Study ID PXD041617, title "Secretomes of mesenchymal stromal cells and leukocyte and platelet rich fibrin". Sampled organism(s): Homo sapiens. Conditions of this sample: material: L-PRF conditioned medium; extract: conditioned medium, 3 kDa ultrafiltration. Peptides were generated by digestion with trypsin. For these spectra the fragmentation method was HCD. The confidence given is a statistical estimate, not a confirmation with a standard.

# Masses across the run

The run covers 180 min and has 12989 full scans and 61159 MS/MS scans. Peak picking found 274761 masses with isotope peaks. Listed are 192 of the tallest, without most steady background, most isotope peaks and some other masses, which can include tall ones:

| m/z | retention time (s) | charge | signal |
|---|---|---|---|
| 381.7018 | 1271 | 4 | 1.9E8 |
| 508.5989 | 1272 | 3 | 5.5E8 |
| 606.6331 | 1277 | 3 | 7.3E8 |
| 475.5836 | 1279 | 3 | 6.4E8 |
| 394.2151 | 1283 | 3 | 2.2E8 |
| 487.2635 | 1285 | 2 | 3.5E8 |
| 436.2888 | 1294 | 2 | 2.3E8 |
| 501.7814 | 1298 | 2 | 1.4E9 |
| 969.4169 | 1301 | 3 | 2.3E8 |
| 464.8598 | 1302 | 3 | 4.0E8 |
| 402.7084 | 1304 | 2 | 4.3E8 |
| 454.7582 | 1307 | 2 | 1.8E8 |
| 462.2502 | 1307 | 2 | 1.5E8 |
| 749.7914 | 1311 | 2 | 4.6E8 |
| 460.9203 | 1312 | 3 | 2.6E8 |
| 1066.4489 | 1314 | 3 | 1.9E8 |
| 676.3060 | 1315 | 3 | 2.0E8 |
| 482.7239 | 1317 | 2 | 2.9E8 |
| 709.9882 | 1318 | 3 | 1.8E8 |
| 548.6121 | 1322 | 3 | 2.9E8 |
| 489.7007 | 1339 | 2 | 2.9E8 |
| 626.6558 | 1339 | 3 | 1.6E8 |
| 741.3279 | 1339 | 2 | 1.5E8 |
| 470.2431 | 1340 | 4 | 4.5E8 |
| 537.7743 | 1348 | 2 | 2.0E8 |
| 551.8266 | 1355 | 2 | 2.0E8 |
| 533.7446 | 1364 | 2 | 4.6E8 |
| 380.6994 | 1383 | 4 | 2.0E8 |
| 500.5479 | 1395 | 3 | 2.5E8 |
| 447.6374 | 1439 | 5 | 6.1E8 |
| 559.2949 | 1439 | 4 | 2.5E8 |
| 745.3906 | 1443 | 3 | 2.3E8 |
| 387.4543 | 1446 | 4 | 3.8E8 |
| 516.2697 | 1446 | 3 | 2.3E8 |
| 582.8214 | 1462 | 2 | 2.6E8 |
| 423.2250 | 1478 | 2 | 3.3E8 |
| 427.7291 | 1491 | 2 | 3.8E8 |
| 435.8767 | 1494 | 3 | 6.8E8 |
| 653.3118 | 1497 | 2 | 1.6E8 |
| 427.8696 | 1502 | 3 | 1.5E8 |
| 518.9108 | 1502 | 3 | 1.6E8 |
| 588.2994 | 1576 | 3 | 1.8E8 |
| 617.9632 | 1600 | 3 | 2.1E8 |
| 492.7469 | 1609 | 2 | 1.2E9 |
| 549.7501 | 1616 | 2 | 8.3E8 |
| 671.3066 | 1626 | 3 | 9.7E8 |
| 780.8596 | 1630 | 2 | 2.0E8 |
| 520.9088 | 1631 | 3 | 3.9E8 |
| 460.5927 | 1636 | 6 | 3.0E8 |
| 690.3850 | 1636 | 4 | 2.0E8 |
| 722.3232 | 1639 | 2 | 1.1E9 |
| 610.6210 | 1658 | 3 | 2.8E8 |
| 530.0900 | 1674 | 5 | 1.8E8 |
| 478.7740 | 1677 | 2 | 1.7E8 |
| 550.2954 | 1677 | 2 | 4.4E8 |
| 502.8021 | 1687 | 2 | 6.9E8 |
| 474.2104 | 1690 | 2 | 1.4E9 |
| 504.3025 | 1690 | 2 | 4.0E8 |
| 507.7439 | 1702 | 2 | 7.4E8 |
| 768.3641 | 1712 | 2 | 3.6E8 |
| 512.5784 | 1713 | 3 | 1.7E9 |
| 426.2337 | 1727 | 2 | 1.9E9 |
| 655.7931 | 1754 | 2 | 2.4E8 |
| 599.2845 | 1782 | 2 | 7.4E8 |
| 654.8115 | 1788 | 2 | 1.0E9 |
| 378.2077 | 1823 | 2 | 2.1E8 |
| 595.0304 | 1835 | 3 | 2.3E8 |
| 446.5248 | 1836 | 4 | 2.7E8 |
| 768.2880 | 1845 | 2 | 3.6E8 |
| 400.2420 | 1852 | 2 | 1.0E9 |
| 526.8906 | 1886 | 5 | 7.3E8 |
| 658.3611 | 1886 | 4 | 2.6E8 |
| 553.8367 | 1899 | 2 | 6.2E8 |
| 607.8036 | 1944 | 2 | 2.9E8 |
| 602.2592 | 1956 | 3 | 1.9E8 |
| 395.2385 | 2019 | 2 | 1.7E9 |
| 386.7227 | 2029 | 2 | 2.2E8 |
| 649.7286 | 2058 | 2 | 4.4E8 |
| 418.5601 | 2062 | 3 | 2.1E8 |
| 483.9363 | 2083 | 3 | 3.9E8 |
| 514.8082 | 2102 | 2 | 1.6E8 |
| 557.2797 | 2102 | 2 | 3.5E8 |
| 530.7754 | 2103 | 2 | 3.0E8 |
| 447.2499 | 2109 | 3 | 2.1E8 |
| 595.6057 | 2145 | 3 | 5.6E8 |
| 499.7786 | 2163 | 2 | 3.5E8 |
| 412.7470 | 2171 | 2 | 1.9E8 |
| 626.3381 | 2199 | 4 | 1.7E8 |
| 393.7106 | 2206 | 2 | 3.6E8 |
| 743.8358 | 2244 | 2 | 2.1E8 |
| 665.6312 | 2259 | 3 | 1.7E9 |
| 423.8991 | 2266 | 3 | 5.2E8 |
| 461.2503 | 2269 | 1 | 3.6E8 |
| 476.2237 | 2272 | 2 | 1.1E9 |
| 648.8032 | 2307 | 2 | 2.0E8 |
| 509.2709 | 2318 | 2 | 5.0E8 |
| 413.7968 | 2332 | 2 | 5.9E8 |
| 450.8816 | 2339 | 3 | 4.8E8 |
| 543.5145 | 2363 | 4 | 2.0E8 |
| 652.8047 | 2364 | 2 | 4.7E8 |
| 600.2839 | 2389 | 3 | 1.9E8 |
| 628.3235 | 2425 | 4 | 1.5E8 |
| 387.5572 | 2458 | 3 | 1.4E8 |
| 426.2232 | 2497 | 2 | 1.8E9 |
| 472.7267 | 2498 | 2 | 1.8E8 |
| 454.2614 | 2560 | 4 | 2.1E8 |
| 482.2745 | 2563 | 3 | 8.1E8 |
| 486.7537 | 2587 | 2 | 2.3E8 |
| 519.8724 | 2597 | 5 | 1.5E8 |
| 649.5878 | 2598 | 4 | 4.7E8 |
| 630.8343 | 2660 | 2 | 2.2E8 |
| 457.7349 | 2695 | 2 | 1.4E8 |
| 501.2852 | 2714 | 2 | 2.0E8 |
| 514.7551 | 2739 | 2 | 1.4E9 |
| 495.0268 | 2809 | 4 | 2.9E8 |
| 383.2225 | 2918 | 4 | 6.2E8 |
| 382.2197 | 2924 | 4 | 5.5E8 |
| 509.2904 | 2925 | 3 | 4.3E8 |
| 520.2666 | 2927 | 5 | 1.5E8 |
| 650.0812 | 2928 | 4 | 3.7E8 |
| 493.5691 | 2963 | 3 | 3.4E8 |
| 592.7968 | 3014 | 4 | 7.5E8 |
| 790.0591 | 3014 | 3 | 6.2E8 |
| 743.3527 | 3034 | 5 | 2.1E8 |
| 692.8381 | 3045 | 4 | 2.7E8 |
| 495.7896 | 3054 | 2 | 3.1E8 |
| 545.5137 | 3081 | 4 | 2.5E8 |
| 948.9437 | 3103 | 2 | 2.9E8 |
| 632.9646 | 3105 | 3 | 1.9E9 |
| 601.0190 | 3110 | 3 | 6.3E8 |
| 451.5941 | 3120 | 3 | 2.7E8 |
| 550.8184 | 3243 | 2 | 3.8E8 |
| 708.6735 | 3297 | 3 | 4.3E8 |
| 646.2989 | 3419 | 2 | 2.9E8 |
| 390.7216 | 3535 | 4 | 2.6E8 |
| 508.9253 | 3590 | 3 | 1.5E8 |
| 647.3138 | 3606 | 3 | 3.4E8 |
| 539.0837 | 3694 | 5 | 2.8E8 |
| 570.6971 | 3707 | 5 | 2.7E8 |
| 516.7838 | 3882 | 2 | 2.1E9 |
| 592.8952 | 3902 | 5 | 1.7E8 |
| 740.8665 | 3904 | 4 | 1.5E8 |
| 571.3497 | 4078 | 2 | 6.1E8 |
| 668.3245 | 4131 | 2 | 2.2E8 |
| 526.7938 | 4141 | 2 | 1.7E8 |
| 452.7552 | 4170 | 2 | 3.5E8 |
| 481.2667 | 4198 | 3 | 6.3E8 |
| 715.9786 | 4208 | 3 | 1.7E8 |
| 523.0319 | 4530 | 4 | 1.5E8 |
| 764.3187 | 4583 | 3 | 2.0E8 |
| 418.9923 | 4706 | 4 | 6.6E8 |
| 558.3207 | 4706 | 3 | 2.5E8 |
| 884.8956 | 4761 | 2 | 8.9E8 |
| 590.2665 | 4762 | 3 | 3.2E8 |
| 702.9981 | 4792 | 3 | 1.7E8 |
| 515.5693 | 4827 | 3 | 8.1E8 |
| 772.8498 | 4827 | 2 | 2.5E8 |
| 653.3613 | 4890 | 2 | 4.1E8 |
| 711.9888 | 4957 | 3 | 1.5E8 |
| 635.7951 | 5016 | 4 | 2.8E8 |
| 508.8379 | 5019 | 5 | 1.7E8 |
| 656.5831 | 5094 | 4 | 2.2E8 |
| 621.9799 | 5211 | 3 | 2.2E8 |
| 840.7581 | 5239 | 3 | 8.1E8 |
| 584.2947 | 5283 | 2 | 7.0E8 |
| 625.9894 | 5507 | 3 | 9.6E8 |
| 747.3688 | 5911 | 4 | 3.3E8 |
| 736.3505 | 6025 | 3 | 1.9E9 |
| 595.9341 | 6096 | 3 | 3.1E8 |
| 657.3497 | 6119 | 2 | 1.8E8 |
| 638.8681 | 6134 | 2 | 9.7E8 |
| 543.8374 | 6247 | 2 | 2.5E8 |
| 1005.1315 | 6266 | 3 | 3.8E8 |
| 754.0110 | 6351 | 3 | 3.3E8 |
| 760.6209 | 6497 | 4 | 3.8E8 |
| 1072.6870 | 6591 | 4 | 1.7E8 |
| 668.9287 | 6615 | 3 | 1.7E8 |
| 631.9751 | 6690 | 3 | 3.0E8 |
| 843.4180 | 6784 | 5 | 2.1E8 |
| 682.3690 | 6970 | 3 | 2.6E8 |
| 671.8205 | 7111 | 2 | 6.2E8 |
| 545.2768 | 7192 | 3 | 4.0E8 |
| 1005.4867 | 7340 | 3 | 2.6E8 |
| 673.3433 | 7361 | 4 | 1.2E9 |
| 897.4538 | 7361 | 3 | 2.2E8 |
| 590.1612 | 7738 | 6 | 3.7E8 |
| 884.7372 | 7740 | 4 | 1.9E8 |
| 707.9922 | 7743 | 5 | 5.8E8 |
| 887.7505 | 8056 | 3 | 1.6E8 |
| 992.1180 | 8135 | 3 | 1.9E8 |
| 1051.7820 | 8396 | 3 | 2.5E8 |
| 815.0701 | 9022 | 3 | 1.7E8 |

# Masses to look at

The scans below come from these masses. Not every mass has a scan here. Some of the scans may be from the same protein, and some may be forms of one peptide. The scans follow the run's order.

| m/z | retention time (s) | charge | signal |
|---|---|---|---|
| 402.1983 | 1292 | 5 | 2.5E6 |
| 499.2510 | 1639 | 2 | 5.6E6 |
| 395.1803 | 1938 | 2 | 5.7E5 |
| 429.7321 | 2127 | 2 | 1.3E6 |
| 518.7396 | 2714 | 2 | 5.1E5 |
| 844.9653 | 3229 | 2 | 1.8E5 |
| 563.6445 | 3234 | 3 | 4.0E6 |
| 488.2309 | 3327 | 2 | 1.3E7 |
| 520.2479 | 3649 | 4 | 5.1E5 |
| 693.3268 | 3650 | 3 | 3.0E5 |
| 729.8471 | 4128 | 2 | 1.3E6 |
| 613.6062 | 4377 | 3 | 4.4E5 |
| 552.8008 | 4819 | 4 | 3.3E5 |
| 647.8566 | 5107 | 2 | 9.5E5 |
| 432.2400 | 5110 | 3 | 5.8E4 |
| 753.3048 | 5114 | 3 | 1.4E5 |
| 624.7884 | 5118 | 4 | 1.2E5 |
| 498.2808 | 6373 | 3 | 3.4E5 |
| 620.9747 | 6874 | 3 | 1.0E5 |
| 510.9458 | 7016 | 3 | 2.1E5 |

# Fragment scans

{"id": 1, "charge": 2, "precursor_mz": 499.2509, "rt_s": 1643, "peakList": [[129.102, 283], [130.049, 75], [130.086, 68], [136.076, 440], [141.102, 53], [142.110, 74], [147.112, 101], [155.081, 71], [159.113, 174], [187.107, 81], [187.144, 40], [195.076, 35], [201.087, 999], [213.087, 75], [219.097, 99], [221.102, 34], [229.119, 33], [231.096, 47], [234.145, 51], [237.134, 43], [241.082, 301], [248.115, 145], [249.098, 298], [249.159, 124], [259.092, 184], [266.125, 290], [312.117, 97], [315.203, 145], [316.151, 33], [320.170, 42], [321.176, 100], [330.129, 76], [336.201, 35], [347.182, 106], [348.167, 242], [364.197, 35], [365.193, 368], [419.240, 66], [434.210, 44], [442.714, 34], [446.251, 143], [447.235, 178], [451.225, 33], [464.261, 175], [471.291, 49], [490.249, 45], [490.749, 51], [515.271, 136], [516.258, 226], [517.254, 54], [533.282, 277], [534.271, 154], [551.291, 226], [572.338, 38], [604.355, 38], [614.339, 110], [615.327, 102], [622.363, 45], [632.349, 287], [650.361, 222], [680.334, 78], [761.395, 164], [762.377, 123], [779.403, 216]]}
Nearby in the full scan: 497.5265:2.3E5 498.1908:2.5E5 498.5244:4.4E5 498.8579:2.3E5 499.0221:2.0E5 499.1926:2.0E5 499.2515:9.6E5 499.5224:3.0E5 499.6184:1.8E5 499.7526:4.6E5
Proposed peptide: QHVVSVEEA
Match confidence: high
Peak identities: internal VS-CO at 159.113 | internal VS at 187.107 | y2-H2O at 201.087 | y2 at 219.097 | internal VE at 229.119 | internal EE-CO at 231.096 | internal HV at 237.134 | internal EE-H2O at 241.082 | b2-H2O at 248.115 | b2-NH3 at 249.098 | internal EE at 259.092 | b2 at 266.125 | internal SVE at 316.151 | y3-H2O at 330.129 | internal HVV at 336.201 | b3-H2O at 347.182 | b3-NH3 at 348.167 | b3 at 365.193 | b4-H2O at 446.251 | b4-NH3 at 447.235 | b4 at 464.261 | precursor-H2O++ at 490.249 | precursor-H2O++ isotope at 490.749 | b5-H2O at 533.282 | b5-NH3 at 534.271 | b5 at 551.291 | a6 at 622.363 | b6-H2O at 632.349 | b6 at 650.361 | b7-H2O at 761.395 | b7-NH3 at 762.377 | b7 at 779.403

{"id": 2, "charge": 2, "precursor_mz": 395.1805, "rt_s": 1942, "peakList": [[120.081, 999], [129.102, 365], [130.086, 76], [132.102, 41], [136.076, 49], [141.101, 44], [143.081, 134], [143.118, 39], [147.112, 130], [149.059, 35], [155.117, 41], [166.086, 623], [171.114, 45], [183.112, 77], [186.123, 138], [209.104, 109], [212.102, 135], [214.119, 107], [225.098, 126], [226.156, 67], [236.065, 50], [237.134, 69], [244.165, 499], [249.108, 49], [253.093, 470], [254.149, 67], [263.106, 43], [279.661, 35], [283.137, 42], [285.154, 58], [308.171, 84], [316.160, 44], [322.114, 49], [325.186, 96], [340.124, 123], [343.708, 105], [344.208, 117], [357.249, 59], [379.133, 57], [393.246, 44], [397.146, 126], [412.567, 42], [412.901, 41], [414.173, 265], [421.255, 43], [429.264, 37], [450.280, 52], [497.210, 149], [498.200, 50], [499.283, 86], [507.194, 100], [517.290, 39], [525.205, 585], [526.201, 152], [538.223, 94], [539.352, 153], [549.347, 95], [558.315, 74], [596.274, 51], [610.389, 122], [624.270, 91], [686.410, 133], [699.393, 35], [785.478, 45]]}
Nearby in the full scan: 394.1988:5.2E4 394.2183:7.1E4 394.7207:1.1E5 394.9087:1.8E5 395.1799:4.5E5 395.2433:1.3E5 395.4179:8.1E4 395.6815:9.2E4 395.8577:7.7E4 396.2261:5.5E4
Proposed peptide: DHSGQVF
Match confidence: fairly high
Peak identities: F immonium at 120.081 | y1 at 166.086 | a2 at 225.098 | b2 at 253.093 | b5++ at 263.106 | internal GQV at 285.154 | b3-H2O at 322.114 | b3 at 340.124 | b4-H2O at 379.133 | b4 at 397.146 | a5 at 497.210 | b5-H2O at 507.194 | b5 at 525.205 | a6 at 596.274 | b6 at 624.270

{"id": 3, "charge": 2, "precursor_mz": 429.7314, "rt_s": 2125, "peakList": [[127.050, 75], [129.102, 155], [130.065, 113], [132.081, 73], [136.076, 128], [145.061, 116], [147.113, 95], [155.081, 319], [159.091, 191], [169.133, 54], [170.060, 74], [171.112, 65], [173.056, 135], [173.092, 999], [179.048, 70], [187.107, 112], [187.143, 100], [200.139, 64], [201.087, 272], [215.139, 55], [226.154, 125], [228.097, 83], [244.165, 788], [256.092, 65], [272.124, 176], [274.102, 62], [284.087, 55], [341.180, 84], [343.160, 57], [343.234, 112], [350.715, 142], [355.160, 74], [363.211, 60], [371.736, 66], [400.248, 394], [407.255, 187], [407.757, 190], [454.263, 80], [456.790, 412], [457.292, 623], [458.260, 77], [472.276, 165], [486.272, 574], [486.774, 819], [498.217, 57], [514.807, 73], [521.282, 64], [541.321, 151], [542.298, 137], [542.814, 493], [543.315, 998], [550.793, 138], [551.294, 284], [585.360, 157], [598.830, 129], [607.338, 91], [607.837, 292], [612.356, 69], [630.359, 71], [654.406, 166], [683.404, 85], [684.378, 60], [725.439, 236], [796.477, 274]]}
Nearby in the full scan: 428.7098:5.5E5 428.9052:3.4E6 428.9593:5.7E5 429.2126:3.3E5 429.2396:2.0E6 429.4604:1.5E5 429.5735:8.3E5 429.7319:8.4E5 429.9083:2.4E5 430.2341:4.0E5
Proposed peptide: DGTIEVPK
Match confidence: fairly high
Peak identities: y1-H2O at 129.102 | a2 at 145.061 | y1 at 147.113 | b2 at 173.056 | y2-H2O at 226.154 | y2 at 244.165 | b3-H2O at 256.092 | b3 at 274.102 | y3 at 343.234 | y7-H2O++ at 363.211 | y4-H2O at 454.263 | y4 at 472.276 | b5-H2O at 498.217 | y5 at 585.360

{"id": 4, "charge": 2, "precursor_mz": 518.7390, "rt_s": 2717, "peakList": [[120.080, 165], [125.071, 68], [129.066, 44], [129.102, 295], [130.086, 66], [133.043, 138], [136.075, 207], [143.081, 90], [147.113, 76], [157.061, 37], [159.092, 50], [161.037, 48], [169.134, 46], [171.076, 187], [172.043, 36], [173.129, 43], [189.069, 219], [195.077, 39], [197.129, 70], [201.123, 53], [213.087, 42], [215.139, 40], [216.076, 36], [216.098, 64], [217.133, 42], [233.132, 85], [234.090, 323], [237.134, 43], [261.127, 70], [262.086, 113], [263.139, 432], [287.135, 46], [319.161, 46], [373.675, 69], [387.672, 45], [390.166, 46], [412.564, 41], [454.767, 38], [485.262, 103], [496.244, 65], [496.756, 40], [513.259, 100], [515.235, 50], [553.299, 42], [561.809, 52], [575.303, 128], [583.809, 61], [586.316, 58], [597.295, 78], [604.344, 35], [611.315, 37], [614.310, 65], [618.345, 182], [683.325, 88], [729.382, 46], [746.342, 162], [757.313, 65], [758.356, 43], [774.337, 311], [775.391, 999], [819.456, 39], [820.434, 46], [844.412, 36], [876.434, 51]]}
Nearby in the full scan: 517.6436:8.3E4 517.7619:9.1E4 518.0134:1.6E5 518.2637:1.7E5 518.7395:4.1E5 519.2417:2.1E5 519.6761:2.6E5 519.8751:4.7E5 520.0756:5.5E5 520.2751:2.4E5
Proposed peptide: C(+57.02)TPRVC(+57.02)PF
Match confidence: fairly high
Peak identities: F immonium at 120.080 | a1 at 133.043 | a2 at 234.090 | b2 at 262.086 | y2 at 263.139 | b6++ at 387.672 | internal PRVC(+57.02) at 513.259 | b4 at 515.235 | a5 at 586.316 | b5 at 614.310 | a6 at 746.342 | b6-NH3 at 757.313 | y6-NH3 at 758.356 | b6 at 774.337 | y6 at 775.391 | y7 at 876.434

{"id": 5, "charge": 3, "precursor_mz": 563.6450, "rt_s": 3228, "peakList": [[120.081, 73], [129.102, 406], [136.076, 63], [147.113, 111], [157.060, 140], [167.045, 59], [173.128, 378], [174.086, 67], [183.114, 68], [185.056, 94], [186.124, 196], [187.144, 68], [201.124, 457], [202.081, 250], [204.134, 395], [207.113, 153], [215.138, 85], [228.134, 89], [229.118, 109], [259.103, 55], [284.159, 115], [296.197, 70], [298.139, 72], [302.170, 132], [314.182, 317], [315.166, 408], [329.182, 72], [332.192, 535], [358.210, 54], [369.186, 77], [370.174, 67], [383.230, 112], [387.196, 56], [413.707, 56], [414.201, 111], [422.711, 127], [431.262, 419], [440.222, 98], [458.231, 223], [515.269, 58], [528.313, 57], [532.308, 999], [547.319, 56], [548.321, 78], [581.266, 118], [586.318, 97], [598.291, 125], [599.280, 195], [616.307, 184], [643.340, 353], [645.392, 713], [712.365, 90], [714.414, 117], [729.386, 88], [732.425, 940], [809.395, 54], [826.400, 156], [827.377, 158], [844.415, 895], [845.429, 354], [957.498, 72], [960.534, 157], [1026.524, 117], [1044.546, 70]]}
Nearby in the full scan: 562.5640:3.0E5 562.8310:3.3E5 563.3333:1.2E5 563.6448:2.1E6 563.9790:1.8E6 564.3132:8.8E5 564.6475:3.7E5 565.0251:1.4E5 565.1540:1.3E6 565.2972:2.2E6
Proposed peptide: SNGKAGTLDLSLTVQGK
Match confidence: high
Peak identities: y1-H2O at 129.102 | y1 at 147.113 | internal LS-CO at 173.128 | a2 at 174.086 | internal LS-H2O at 183.114 | b2-NH3 at 185.056 | y2-H2O at 186.124 | internal TL-CO at 187.144 | internal LS at 201.124 | b2 at 202.081 | y2 at 204.134 | internal TL at 215.138 | internal VQ at 228.134 | internal LD at 229.118 | b3 at 259.103 | internal SLT-H2O at 284.159 | internal SLT at 302.170 | y3-H2O at 314.182 | y3-NH3 at 315.166 | internal TVQ at 329.182 | y3 at 332.192 | internal KAGT at 358.210 | b4-H2O at 369.186 | b4-NH3 at 370.174 | b4 at 387.196 | b9-H2O++ at 413.707 | b9-NH3++ at 414.201 | b9++ at 422.711 | y4 at 431.262 | b5-H2O at 440.222 | b5 at 458.231 | y10-H2O++ at 528.313 | y5 at 532.308 | b7-H2O at 598.291 | b7-NH3 at 599.280 | b7 at 616.307 | y6 at 645.392 | b8-NH3 at 712.365 | y7-H2O at 714.414 | b8 at 729.386 | y7 at 732.425 | b9-H2O at 826.400 | b9 at 844.415 | b10 at 957.498 | y9 at 960.534 | b11-H2O at 1026.524

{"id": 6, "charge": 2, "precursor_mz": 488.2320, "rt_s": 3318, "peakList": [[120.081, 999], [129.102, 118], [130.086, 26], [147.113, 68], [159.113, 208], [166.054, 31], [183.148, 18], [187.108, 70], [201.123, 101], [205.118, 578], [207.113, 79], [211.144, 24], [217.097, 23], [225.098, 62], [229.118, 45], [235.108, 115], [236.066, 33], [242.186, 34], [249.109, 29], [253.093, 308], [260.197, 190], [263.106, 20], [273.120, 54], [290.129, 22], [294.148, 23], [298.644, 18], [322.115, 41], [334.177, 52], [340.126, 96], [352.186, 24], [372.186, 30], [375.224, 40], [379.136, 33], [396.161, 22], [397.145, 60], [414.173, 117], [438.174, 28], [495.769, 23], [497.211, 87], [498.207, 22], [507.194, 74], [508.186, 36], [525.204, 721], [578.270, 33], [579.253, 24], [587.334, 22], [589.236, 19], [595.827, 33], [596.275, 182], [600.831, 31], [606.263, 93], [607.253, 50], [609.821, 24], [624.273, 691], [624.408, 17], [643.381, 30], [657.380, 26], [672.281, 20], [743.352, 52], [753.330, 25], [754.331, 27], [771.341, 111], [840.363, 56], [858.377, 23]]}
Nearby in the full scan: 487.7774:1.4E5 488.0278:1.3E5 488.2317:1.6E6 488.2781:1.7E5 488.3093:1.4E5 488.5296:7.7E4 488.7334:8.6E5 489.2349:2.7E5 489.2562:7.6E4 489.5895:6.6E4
Relative to scan 2, the neutral mass is about 186.10 Da heavier. Recurring here: scan 2's b2, b3, b4, b5, b5++ and b6. Moved by the same mass: scan 2's y1 to 352.186 (y3 here).
Proposed peptide: DHSGQVFSV
Match confidence: high
Peak identities: F immonium at 120.081 | y2-H2O at 187.108 | y2 at 205.118 | internal FS-CO at 207.113 | internal FS-H2O at 217.097 | a2 at 225.098 | internal FS at 235.108 | b2 at 253.093 | b5++ at 263.106 | internal SGQ at 273.120 | b3-H2O at 322.115 | y3-H2O at 334.177 | b3 at 340.126 | y3 at 352.186 | internal SGQV at 372.186 | b4-H2O at 379.136 | b4 at 397.145 | a5 at 497.211 | b5-H2O at 507.194 | b5 at 525.204 | a6 at 596.275 | b6-H2O at 606.263 | b6-NH3 at 607.253 | b6 at 624.273 | a7 at 743.352 | b7-H2O at 753.330 | b7 at 771.341 | b8-H2O at 840.363 | b8 at 858.377

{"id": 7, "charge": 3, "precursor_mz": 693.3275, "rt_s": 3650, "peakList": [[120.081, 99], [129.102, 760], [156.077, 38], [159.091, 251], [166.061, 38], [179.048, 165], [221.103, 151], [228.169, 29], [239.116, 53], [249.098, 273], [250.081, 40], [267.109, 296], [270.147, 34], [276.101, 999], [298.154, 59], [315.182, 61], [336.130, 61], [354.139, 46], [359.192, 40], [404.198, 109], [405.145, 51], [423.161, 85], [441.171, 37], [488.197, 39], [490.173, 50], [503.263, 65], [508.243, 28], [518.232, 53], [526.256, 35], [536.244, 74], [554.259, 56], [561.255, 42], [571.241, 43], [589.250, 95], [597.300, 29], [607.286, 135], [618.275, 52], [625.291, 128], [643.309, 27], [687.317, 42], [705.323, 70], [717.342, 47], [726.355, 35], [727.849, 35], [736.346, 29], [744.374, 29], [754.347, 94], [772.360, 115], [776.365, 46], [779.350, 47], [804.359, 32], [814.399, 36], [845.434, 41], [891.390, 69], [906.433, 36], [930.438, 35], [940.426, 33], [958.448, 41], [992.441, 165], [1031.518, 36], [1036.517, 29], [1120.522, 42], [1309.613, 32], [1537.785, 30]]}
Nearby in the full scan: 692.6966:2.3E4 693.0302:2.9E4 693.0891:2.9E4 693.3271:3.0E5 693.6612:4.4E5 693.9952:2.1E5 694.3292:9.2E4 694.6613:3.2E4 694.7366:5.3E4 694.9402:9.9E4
Proposed peptide: EHSSLAFWKTDASDVKPC(+57.02)
Match confidence: high
Peak identities: F immonium at 120.081 | W immonium at 159.091 | y1 at 179.048 | internal VK at 228.169 | a2 at 239.116 | b2-H2O at 249.098 | b2 at 267.109 | y2 at 276.101 | internal WK at 315.182 | b3-H2O at 336.130 | b3 at 354.139 | internal SSLA at 359.192 | y3 at 404.198 | b4-H2O at 423.161 | b4 at 441.171 | y4 at 503.263 | b5-H2O at 536.244 | b5 at 554.259 | a6 at 597.300 | b6-H2O at 607.286 | b6 at 625.291 | b11-NH3++ at 643.309 | b12++ at 687.317 | y6 at 705.323 | b7-H2O at 754.347 | b7 at 772.360 | y7 at 776.365 | b14-H2O++ at 779.350 | y8 at 891.390 | y16++ at 906.433 | b8-H2O at 940.426 | b8 at 958.448 | y9 at 992.441 | y10 at 1120.522

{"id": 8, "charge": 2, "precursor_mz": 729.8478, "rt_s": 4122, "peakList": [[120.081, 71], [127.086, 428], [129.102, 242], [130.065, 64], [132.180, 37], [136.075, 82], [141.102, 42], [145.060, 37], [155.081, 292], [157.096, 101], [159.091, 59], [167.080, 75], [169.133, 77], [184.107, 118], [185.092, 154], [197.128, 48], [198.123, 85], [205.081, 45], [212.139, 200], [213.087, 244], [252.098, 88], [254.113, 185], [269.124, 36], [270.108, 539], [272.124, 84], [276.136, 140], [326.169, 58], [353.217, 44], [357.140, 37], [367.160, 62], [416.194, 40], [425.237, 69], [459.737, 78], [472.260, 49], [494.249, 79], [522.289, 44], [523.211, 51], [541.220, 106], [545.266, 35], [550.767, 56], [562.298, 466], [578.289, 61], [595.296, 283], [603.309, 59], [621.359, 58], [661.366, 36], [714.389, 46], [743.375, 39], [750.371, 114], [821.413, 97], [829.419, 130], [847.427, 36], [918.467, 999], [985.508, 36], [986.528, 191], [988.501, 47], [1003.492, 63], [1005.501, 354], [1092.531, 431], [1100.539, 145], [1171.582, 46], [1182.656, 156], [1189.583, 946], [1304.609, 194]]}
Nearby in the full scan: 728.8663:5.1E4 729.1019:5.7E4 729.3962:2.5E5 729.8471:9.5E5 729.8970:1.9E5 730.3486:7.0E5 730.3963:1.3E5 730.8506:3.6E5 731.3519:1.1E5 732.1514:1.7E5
Proposed peptide: GPDPSSPAFRIEDA
Match confidence: high
Peak identities: F immonium at 120.081 | a2 at 127.086 | b2 at 155.081 | internal PS-CO at 157.096 | internal PS-H2O at 167.080 | internal PS at 185.092 | y2 at 205.081 | internal PD at 213.087 | b3-H2O at 252.098 | internal PSS-H2O at 254.113 | b3 at 270.108 | internal PSS at 272.124 | b4 at 367.160 | y8++ at 459.737 | y9-H2O++ at 494.249 | b6-H2O at 523.211 | b6 at 541.220 | y11++ at 595.296 | y5 at 603.309 | internal PAFRIE at 714.389 | y6 at 750.371 | y7 at 821.413 | y8 at 918.467 | y9 at 1005.501 | y10 at 1092.531 | y11-H2O at 1171.582 | y11 at 1189.583 | y12 at 1304.609

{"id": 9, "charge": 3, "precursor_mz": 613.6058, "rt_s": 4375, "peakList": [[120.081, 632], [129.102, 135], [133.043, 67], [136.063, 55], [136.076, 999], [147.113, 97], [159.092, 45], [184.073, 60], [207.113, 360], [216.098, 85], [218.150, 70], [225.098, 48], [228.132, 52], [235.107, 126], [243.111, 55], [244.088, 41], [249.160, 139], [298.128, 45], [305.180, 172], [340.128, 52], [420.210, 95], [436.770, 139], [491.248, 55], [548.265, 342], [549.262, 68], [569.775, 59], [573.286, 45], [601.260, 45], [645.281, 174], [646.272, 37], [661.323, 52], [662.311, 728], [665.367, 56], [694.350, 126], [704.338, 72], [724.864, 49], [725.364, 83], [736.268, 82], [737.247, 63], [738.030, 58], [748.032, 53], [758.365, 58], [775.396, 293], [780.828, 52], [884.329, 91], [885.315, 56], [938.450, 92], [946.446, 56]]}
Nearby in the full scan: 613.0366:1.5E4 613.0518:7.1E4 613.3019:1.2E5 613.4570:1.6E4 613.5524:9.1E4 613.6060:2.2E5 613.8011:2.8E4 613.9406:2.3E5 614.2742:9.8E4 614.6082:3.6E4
Proposed peptide: SFSC(+57.02)NTGFYLNGADSAK
Match confidence: high
Peak identities: F immonium at 120.081 | y1-H2O at 129.102 | C(cam) immonium at 133.043 | Y immonium at 136.076 | y1 at 147.113 | a2 at 207.113 | internal NT at 216.098 | y2 at 218.150 | internal LN at 228.132 | b2 at 235.107 | y3 at 305.180 | y4 at 420.210 | y5 at 491.248 | y6 at 548.265 | y7-NH3 at 645.281 | y7 at 662.311 | b7-H2O at 736.268 | b7-NH3 at 737.247 | y8-NH3 at 758.365 | y8 at 775.396 | b8-NH3 at 884.329 | y9 at 938.450

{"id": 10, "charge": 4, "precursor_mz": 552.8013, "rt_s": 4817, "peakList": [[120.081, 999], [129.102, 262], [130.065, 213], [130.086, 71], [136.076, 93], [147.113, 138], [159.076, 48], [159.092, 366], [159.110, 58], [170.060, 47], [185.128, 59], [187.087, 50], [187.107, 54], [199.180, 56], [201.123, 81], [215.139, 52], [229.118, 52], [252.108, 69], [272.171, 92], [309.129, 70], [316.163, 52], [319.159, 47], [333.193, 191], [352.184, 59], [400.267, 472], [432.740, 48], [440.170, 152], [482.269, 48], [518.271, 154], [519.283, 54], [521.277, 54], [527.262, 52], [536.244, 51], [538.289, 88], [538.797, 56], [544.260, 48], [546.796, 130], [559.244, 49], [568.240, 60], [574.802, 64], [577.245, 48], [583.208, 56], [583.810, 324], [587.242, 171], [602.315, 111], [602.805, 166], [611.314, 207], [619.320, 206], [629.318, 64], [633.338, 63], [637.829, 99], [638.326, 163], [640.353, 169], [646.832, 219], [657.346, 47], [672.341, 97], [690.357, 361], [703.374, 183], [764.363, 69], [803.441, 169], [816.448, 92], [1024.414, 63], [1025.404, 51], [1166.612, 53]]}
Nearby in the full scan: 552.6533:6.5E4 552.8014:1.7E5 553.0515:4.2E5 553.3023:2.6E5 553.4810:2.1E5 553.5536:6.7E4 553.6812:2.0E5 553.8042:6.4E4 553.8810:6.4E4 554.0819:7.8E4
Proposed peptide: QGKQHVVSVEEALLATGQWK
Match confidence: high
Peak identities: y1-H2O at 129.102 | y1-NH3 at 130.086 | y1 at 147.113 | internal TG at 159.076 | W immonium at 159.092 | internal AL at 185.128 | internal VS at 187.107 | internal VE-CO at 201.123 | internal VE at 229.118 | y2-NH3 at 316.163 | y2 at 333.193 | b8++ at 432.740 | b9++ at 482.269 | y4 at 518.271 | b10++ at 546.796 | b11-H2O++ at 602.315 | b11-NH3++ at 602.805 | b11++ at 611.314 | y5 at 619.320 | b12-H2O++ at 637.829 | b12-NH3++ at 638.326 | b12++ at 646.832 | y6-H2O at 672.341 | y6 at 690.357 | b13++ at 703.374 | y7 at 803.441

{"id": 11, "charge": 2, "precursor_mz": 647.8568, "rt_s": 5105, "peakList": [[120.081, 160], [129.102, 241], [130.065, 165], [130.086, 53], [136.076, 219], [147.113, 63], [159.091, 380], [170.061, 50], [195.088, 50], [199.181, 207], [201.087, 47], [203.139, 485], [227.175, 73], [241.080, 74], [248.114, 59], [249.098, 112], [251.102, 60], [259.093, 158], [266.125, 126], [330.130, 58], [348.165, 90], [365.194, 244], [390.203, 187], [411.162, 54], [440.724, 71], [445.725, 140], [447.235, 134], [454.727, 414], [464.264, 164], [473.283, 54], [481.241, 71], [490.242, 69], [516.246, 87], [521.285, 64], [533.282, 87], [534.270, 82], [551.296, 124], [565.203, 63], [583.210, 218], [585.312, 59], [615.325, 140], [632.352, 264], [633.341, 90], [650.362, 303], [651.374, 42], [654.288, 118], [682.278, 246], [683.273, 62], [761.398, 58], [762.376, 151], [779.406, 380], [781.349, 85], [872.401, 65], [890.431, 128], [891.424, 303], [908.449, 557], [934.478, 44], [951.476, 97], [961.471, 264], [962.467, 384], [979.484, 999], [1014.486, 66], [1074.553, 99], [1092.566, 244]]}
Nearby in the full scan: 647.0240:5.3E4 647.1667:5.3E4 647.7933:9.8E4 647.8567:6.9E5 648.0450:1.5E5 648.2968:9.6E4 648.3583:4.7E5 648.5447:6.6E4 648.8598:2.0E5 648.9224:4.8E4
Relative to scan 1, this peptide measures about 297.21 Da heavier. Shared peaks include that scan's b2, b3, b4, b5, b6 and b7.
Proposed peptide: QHVVSVEEALLA
Match confidence: high
Peak identities: internal LL-CO at 199.181 | internal EA at 201.087 | y2 at 203.139 | internal LL at 227.175 | internal EE-H2O at 241.080 | b2-H2O at 248.114 | b2-NH3 at 249.098 | internal EE at 259.093 | b2 at 266.125 | internal EEA at 330.130 | b3-NH3 at 348.165 | b3 at 365.194 | b7++ at 390.203 | b8-H2O++ at 445.725 | b4-NH3 at 447.235 | b8++ at 454.727 | b4 at 464.264 | b9-H2O++ at 481.241 | b9++ at 490.242 | b5-H2O at 533.282 | b5-NH3 at 534.270 | b5 at 551.296 | b6-H2O at 632.352 | b6-NH3 at 633.341 | b6 at 650.362 | b7-H2O at 761.398 | b7-NH3 at 762.376 | b7 at 779.406 | b8-H2O at 890.431 | b8-NH3 at 891.424 | b8 at 908.449 | b9-H2O at 961.471 | b9-NH3 at 962.467 | b9 at 979.484 | b10-H2O at 1074.553 | b10 at 1092.566

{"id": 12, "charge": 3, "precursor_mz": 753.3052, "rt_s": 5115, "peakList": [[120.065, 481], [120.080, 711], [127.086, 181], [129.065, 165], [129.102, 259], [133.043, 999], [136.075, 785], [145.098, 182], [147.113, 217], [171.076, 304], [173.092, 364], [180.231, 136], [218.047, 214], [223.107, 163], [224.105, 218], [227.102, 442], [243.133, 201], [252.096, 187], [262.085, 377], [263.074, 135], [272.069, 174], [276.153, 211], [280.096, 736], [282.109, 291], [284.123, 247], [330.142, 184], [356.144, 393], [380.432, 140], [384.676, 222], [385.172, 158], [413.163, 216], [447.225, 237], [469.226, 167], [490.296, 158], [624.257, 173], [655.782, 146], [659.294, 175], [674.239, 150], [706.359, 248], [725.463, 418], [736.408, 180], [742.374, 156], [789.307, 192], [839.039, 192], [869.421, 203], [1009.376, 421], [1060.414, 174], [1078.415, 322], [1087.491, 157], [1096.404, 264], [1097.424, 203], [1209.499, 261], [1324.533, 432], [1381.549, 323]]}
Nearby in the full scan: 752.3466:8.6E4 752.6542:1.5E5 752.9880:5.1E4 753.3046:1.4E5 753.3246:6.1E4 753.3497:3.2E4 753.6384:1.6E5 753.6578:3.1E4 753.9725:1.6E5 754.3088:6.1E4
Proposed peptide: ATFGC(+57.02)HDGYSLDGPEEIEC(+57.02)T
Match confidence: fairly high
Peak identities: y1 at 120.065 | F immonium at 120.080 | C(cam) immonium at 133.043 | Y immonium at 136.075 | a2 at 145.098 | b2 at 173.092 | y2-H2O at 262.085 | y2 at 280.096 | internal GPE at 284.123 | internal PEE at 356.144 | internal PEEI at 469.226 | b7 at 789.307 | b9 at 1009.376 | b10-H2O at 1078.415 | b10 at 1096.404 | b11 at 1209.499 | b12 at 1324.533 | b13 at 1381.549

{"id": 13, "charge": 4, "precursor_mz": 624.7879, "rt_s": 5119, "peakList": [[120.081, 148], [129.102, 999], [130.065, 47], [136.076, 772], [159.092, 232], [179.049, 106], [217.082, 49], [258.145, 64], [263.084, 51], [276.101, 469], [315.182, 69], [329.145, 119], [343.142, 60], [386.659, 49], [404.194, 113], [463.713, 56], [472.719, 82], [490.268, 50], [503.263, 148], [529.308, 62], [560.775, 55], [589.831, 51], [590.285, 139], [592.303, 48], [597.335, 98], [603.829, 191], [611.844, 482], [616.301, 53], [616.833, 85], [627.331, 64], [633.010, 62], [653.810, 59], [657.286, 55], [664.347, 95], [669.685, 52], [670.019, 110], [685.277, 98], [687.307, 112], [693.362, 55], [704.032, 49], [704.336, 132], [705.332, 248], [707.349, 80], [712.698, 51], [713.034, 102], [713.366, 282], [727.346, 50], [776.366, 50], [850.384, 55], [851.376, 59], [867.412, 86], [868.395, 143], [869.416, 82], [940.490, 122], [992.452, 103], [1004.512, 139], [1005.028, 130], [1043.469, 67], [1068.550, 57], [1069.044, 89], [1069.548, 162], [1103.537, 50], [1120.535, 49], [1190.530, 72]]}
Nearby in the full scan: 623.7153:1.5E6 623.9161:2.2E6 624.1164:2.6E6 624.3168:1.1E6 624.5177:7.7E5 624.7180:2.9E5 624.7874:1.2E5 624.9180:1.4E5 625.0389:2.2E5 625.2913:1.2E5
Against scan 7, this peptide measures about 418.16 Da heavier. Recurring here: that scan's y1, y2, y3, y4, y6, y7, y9 and y10. Shifted by that mass: scan 7's b2 to 685.277 (b5 here), b6 to 1043.469 (b9 here), b7 to 1190.530 (b10 here).
Proposed peptide: C(+39.99)FKEHSSLAFWKTDASDVKPC(+57.02)
Match confidence: medium
Peak identities: F immonium at 120.081 | W immonium at 159.092 | y1 at 179.049 | a2 at 263.084 | y2 at 276.101 | b5++ at 343.142 | b6++ at 386.659 | y3 at 404.194 | y4 at 503.263 | y10++ at 560.775 | y11++ at 653.810 | a5 at 657.286 | b5 at 685.277 | y6-H2O at 687.307 | y6 at 705.332 | y12++ at 727.346 | y7 at 776.366 | y9 at 992.452 | b9 at 1043.469 | y19++ at 1103.537 | y10 at 1120.535 | b10 at 1190.530

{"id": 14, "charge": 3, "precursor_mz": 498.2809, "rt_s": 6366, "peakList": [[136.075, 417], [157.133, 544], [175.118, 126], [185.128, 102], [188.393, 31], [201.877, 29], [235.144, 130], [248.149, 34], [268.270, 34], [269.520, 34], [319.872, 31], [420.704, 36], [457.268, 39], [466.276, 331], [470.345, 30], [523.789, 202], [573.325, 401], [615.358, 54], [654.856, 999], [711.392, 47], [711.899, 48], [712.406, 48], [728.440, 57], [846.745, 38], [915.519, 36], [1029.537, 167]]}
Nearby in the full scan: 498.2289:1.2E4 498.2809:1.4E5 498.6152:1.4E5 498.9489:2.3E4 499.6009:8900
Proposed peptide: ALYVDWIRSTLR
Match confidence: high
Peak identities: Y immonium at 136.075 | a2 at 157.133 | y1 at 175.118 | b2 at 185.128 | y7-H2O++ at 457.268 | y7++ at 466.276 | y8++ at 523.789 | y9++ at 573.325 | y5-NH3 at 615.358 | y10++ at 654.856 | y11++ at 711.392 | y11++ isotope at 711.899 | y11++ 2nd isotope at 712.406 | y6-NH3 at 728.440 | y8-NH3 at 1029.537

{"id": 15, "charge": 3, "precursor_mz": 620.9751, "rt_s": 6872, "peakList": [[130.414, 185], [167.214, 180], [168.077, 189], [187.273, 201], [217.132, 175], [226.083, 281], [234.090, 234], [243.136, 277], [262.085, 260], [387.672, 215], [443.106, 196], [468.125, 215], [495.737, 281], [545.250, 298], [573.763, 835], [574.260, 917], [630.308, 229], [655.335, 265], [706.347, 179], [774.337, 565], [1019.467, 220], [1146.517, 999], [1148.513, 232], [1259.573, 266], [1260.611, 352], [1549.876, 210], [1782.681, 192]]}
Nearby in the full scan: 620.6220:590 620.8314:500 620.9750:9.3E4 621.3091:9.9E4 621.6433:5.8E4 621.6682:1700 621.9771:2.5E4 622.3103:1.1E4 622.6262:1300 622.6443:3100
Compared with scan 4, this peptide measures about 824.44 Da heavier. The peaks in common include that scan's b2, b6 and b6++.
Proposed peptide: C(+57.02)TPRVC(+57.02)PFAGILENGAV
Match confidence: fairly high
Peak identities: a2 at 234.090 | b2 at 262.085 | b6++ at 387.672 | b9++ at 545.250 | b10++ at 573.763 | b10++ isotope at 574.260 | b11++ at 630.308 | b6 at 774.337 | b10 at 1146.517

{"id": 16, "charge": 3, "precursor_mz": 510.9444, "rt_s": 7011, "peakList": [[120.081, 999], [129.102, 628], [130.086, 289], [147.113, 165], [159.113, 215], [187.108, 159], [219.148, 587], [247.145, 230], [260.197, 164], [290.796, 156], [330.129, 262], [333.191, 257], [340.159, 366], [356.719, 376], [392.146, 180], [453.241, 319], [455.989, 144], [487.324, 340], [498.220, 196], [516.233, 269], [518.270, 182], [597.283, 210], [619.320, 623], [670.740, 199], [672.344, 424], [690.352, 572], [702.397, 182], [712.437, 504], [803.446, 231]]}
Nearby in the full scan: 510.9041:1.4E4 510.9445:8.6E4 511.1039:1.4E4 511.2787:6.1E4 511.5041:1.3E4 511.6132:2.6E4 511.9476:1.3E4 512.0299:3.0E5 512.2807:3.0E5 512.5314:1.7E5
Relative to scan 10, the neutral mass is about 677.36 Da lighter. Shared peaks include that scan's y1, y2, y4, y5, y6 and y7.
Proposed peptide: VSVEEALLATGQWK
Match confidence: high
Peak identities: y1-H2O at 129.102 | y1-NH3 at 130.086 | y1 at 147.113 | a2 at 159.113 | b2 at 187.108 | internal EEA at 330.129 | y2 at 333.191 | y4 at 518.270 | b6-H2O at 597.283 | y5 at 619.320 | y6-H2O at 672.344 | y6 at 690.352 | y7 at 803.446

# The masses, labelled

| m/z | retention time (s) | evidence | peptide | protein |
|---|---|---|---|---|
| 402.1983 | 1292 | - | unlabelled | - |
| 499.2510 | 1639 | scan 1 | QHVVSVEEA | THBS1 |
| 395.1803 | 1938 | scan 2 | DHSGQVF | THBS1 |
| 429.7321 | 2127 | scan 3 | DGTIEVPK | APOH |
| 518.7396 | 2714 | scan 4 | C(+57.02)TPRVC(+57.02)PF | APOH |
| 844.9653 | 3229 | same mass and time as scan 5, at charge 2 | SNGKAGTLDLSLTVQGK | THBS1 |
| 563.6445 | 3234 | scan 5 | SNGKAGTLDLSLTVQGK | THBS1 |
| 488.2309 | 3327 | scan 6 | DHSGQVFSV | THBS1 |
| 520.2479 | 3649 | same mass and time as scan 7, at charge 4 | EHSSLAFWKTDASDVKPC(+57.02) | APOH |
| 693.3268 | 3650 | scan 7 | EHSSLAFWKTDASDVKPC(+57.02) | APOH |
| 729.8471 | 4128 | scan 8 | GPDPSSPAFRIEDA | THBS1 |
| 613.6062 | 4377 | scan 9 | SFSC(+57.02)NTGFYLNGADSAK | APOH |
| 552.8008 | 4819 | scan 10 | QGKQHVVSVEEALLATGQWK | THBS1 |
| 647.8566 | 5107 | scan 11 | QHVVSVEEALLA | THBS1 |
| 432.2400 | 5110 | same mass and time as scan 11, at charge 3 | QHVVSVEEALLA | THBS1 |
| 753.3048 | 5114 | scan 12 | ATFGC(+57.02)HDGYSLDGPEEIEC(+57.02)T | APOH |
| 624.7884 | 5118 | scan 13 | C(+39.99)FKEHSSLAFWKTDASDVKPC(+57.02) (uncertain) | APOH, if the peptide is right |
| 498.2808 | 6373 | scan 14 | ALYVDWIRSTLR | PRTN3 |
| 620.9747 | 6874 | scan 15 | C(+57.02)TPRVC(+57.02)PFAGILENGAV | APOH |
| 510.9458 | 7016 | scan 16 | VSVEEALLATGQWK | THBS1 |

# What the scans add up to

- Scans 1, 2, 5, 6, 8, 10, 11 and 16: 8 peptides of Thrombospondin-1 (THBS1, P07996). These scans cover residues 51-64, 111-119 and 121-154 of its 1170 residues.
- Scans 3, 4, 7, 9, 12 and 15: 6 peptides of Beta-2-glycoprotein 1 (APOH, P02749). These scans cover residues 79-95, 107-123, 230-249, 317-324 and 328-345 of its 345 residues. Scan 13 may belong here too.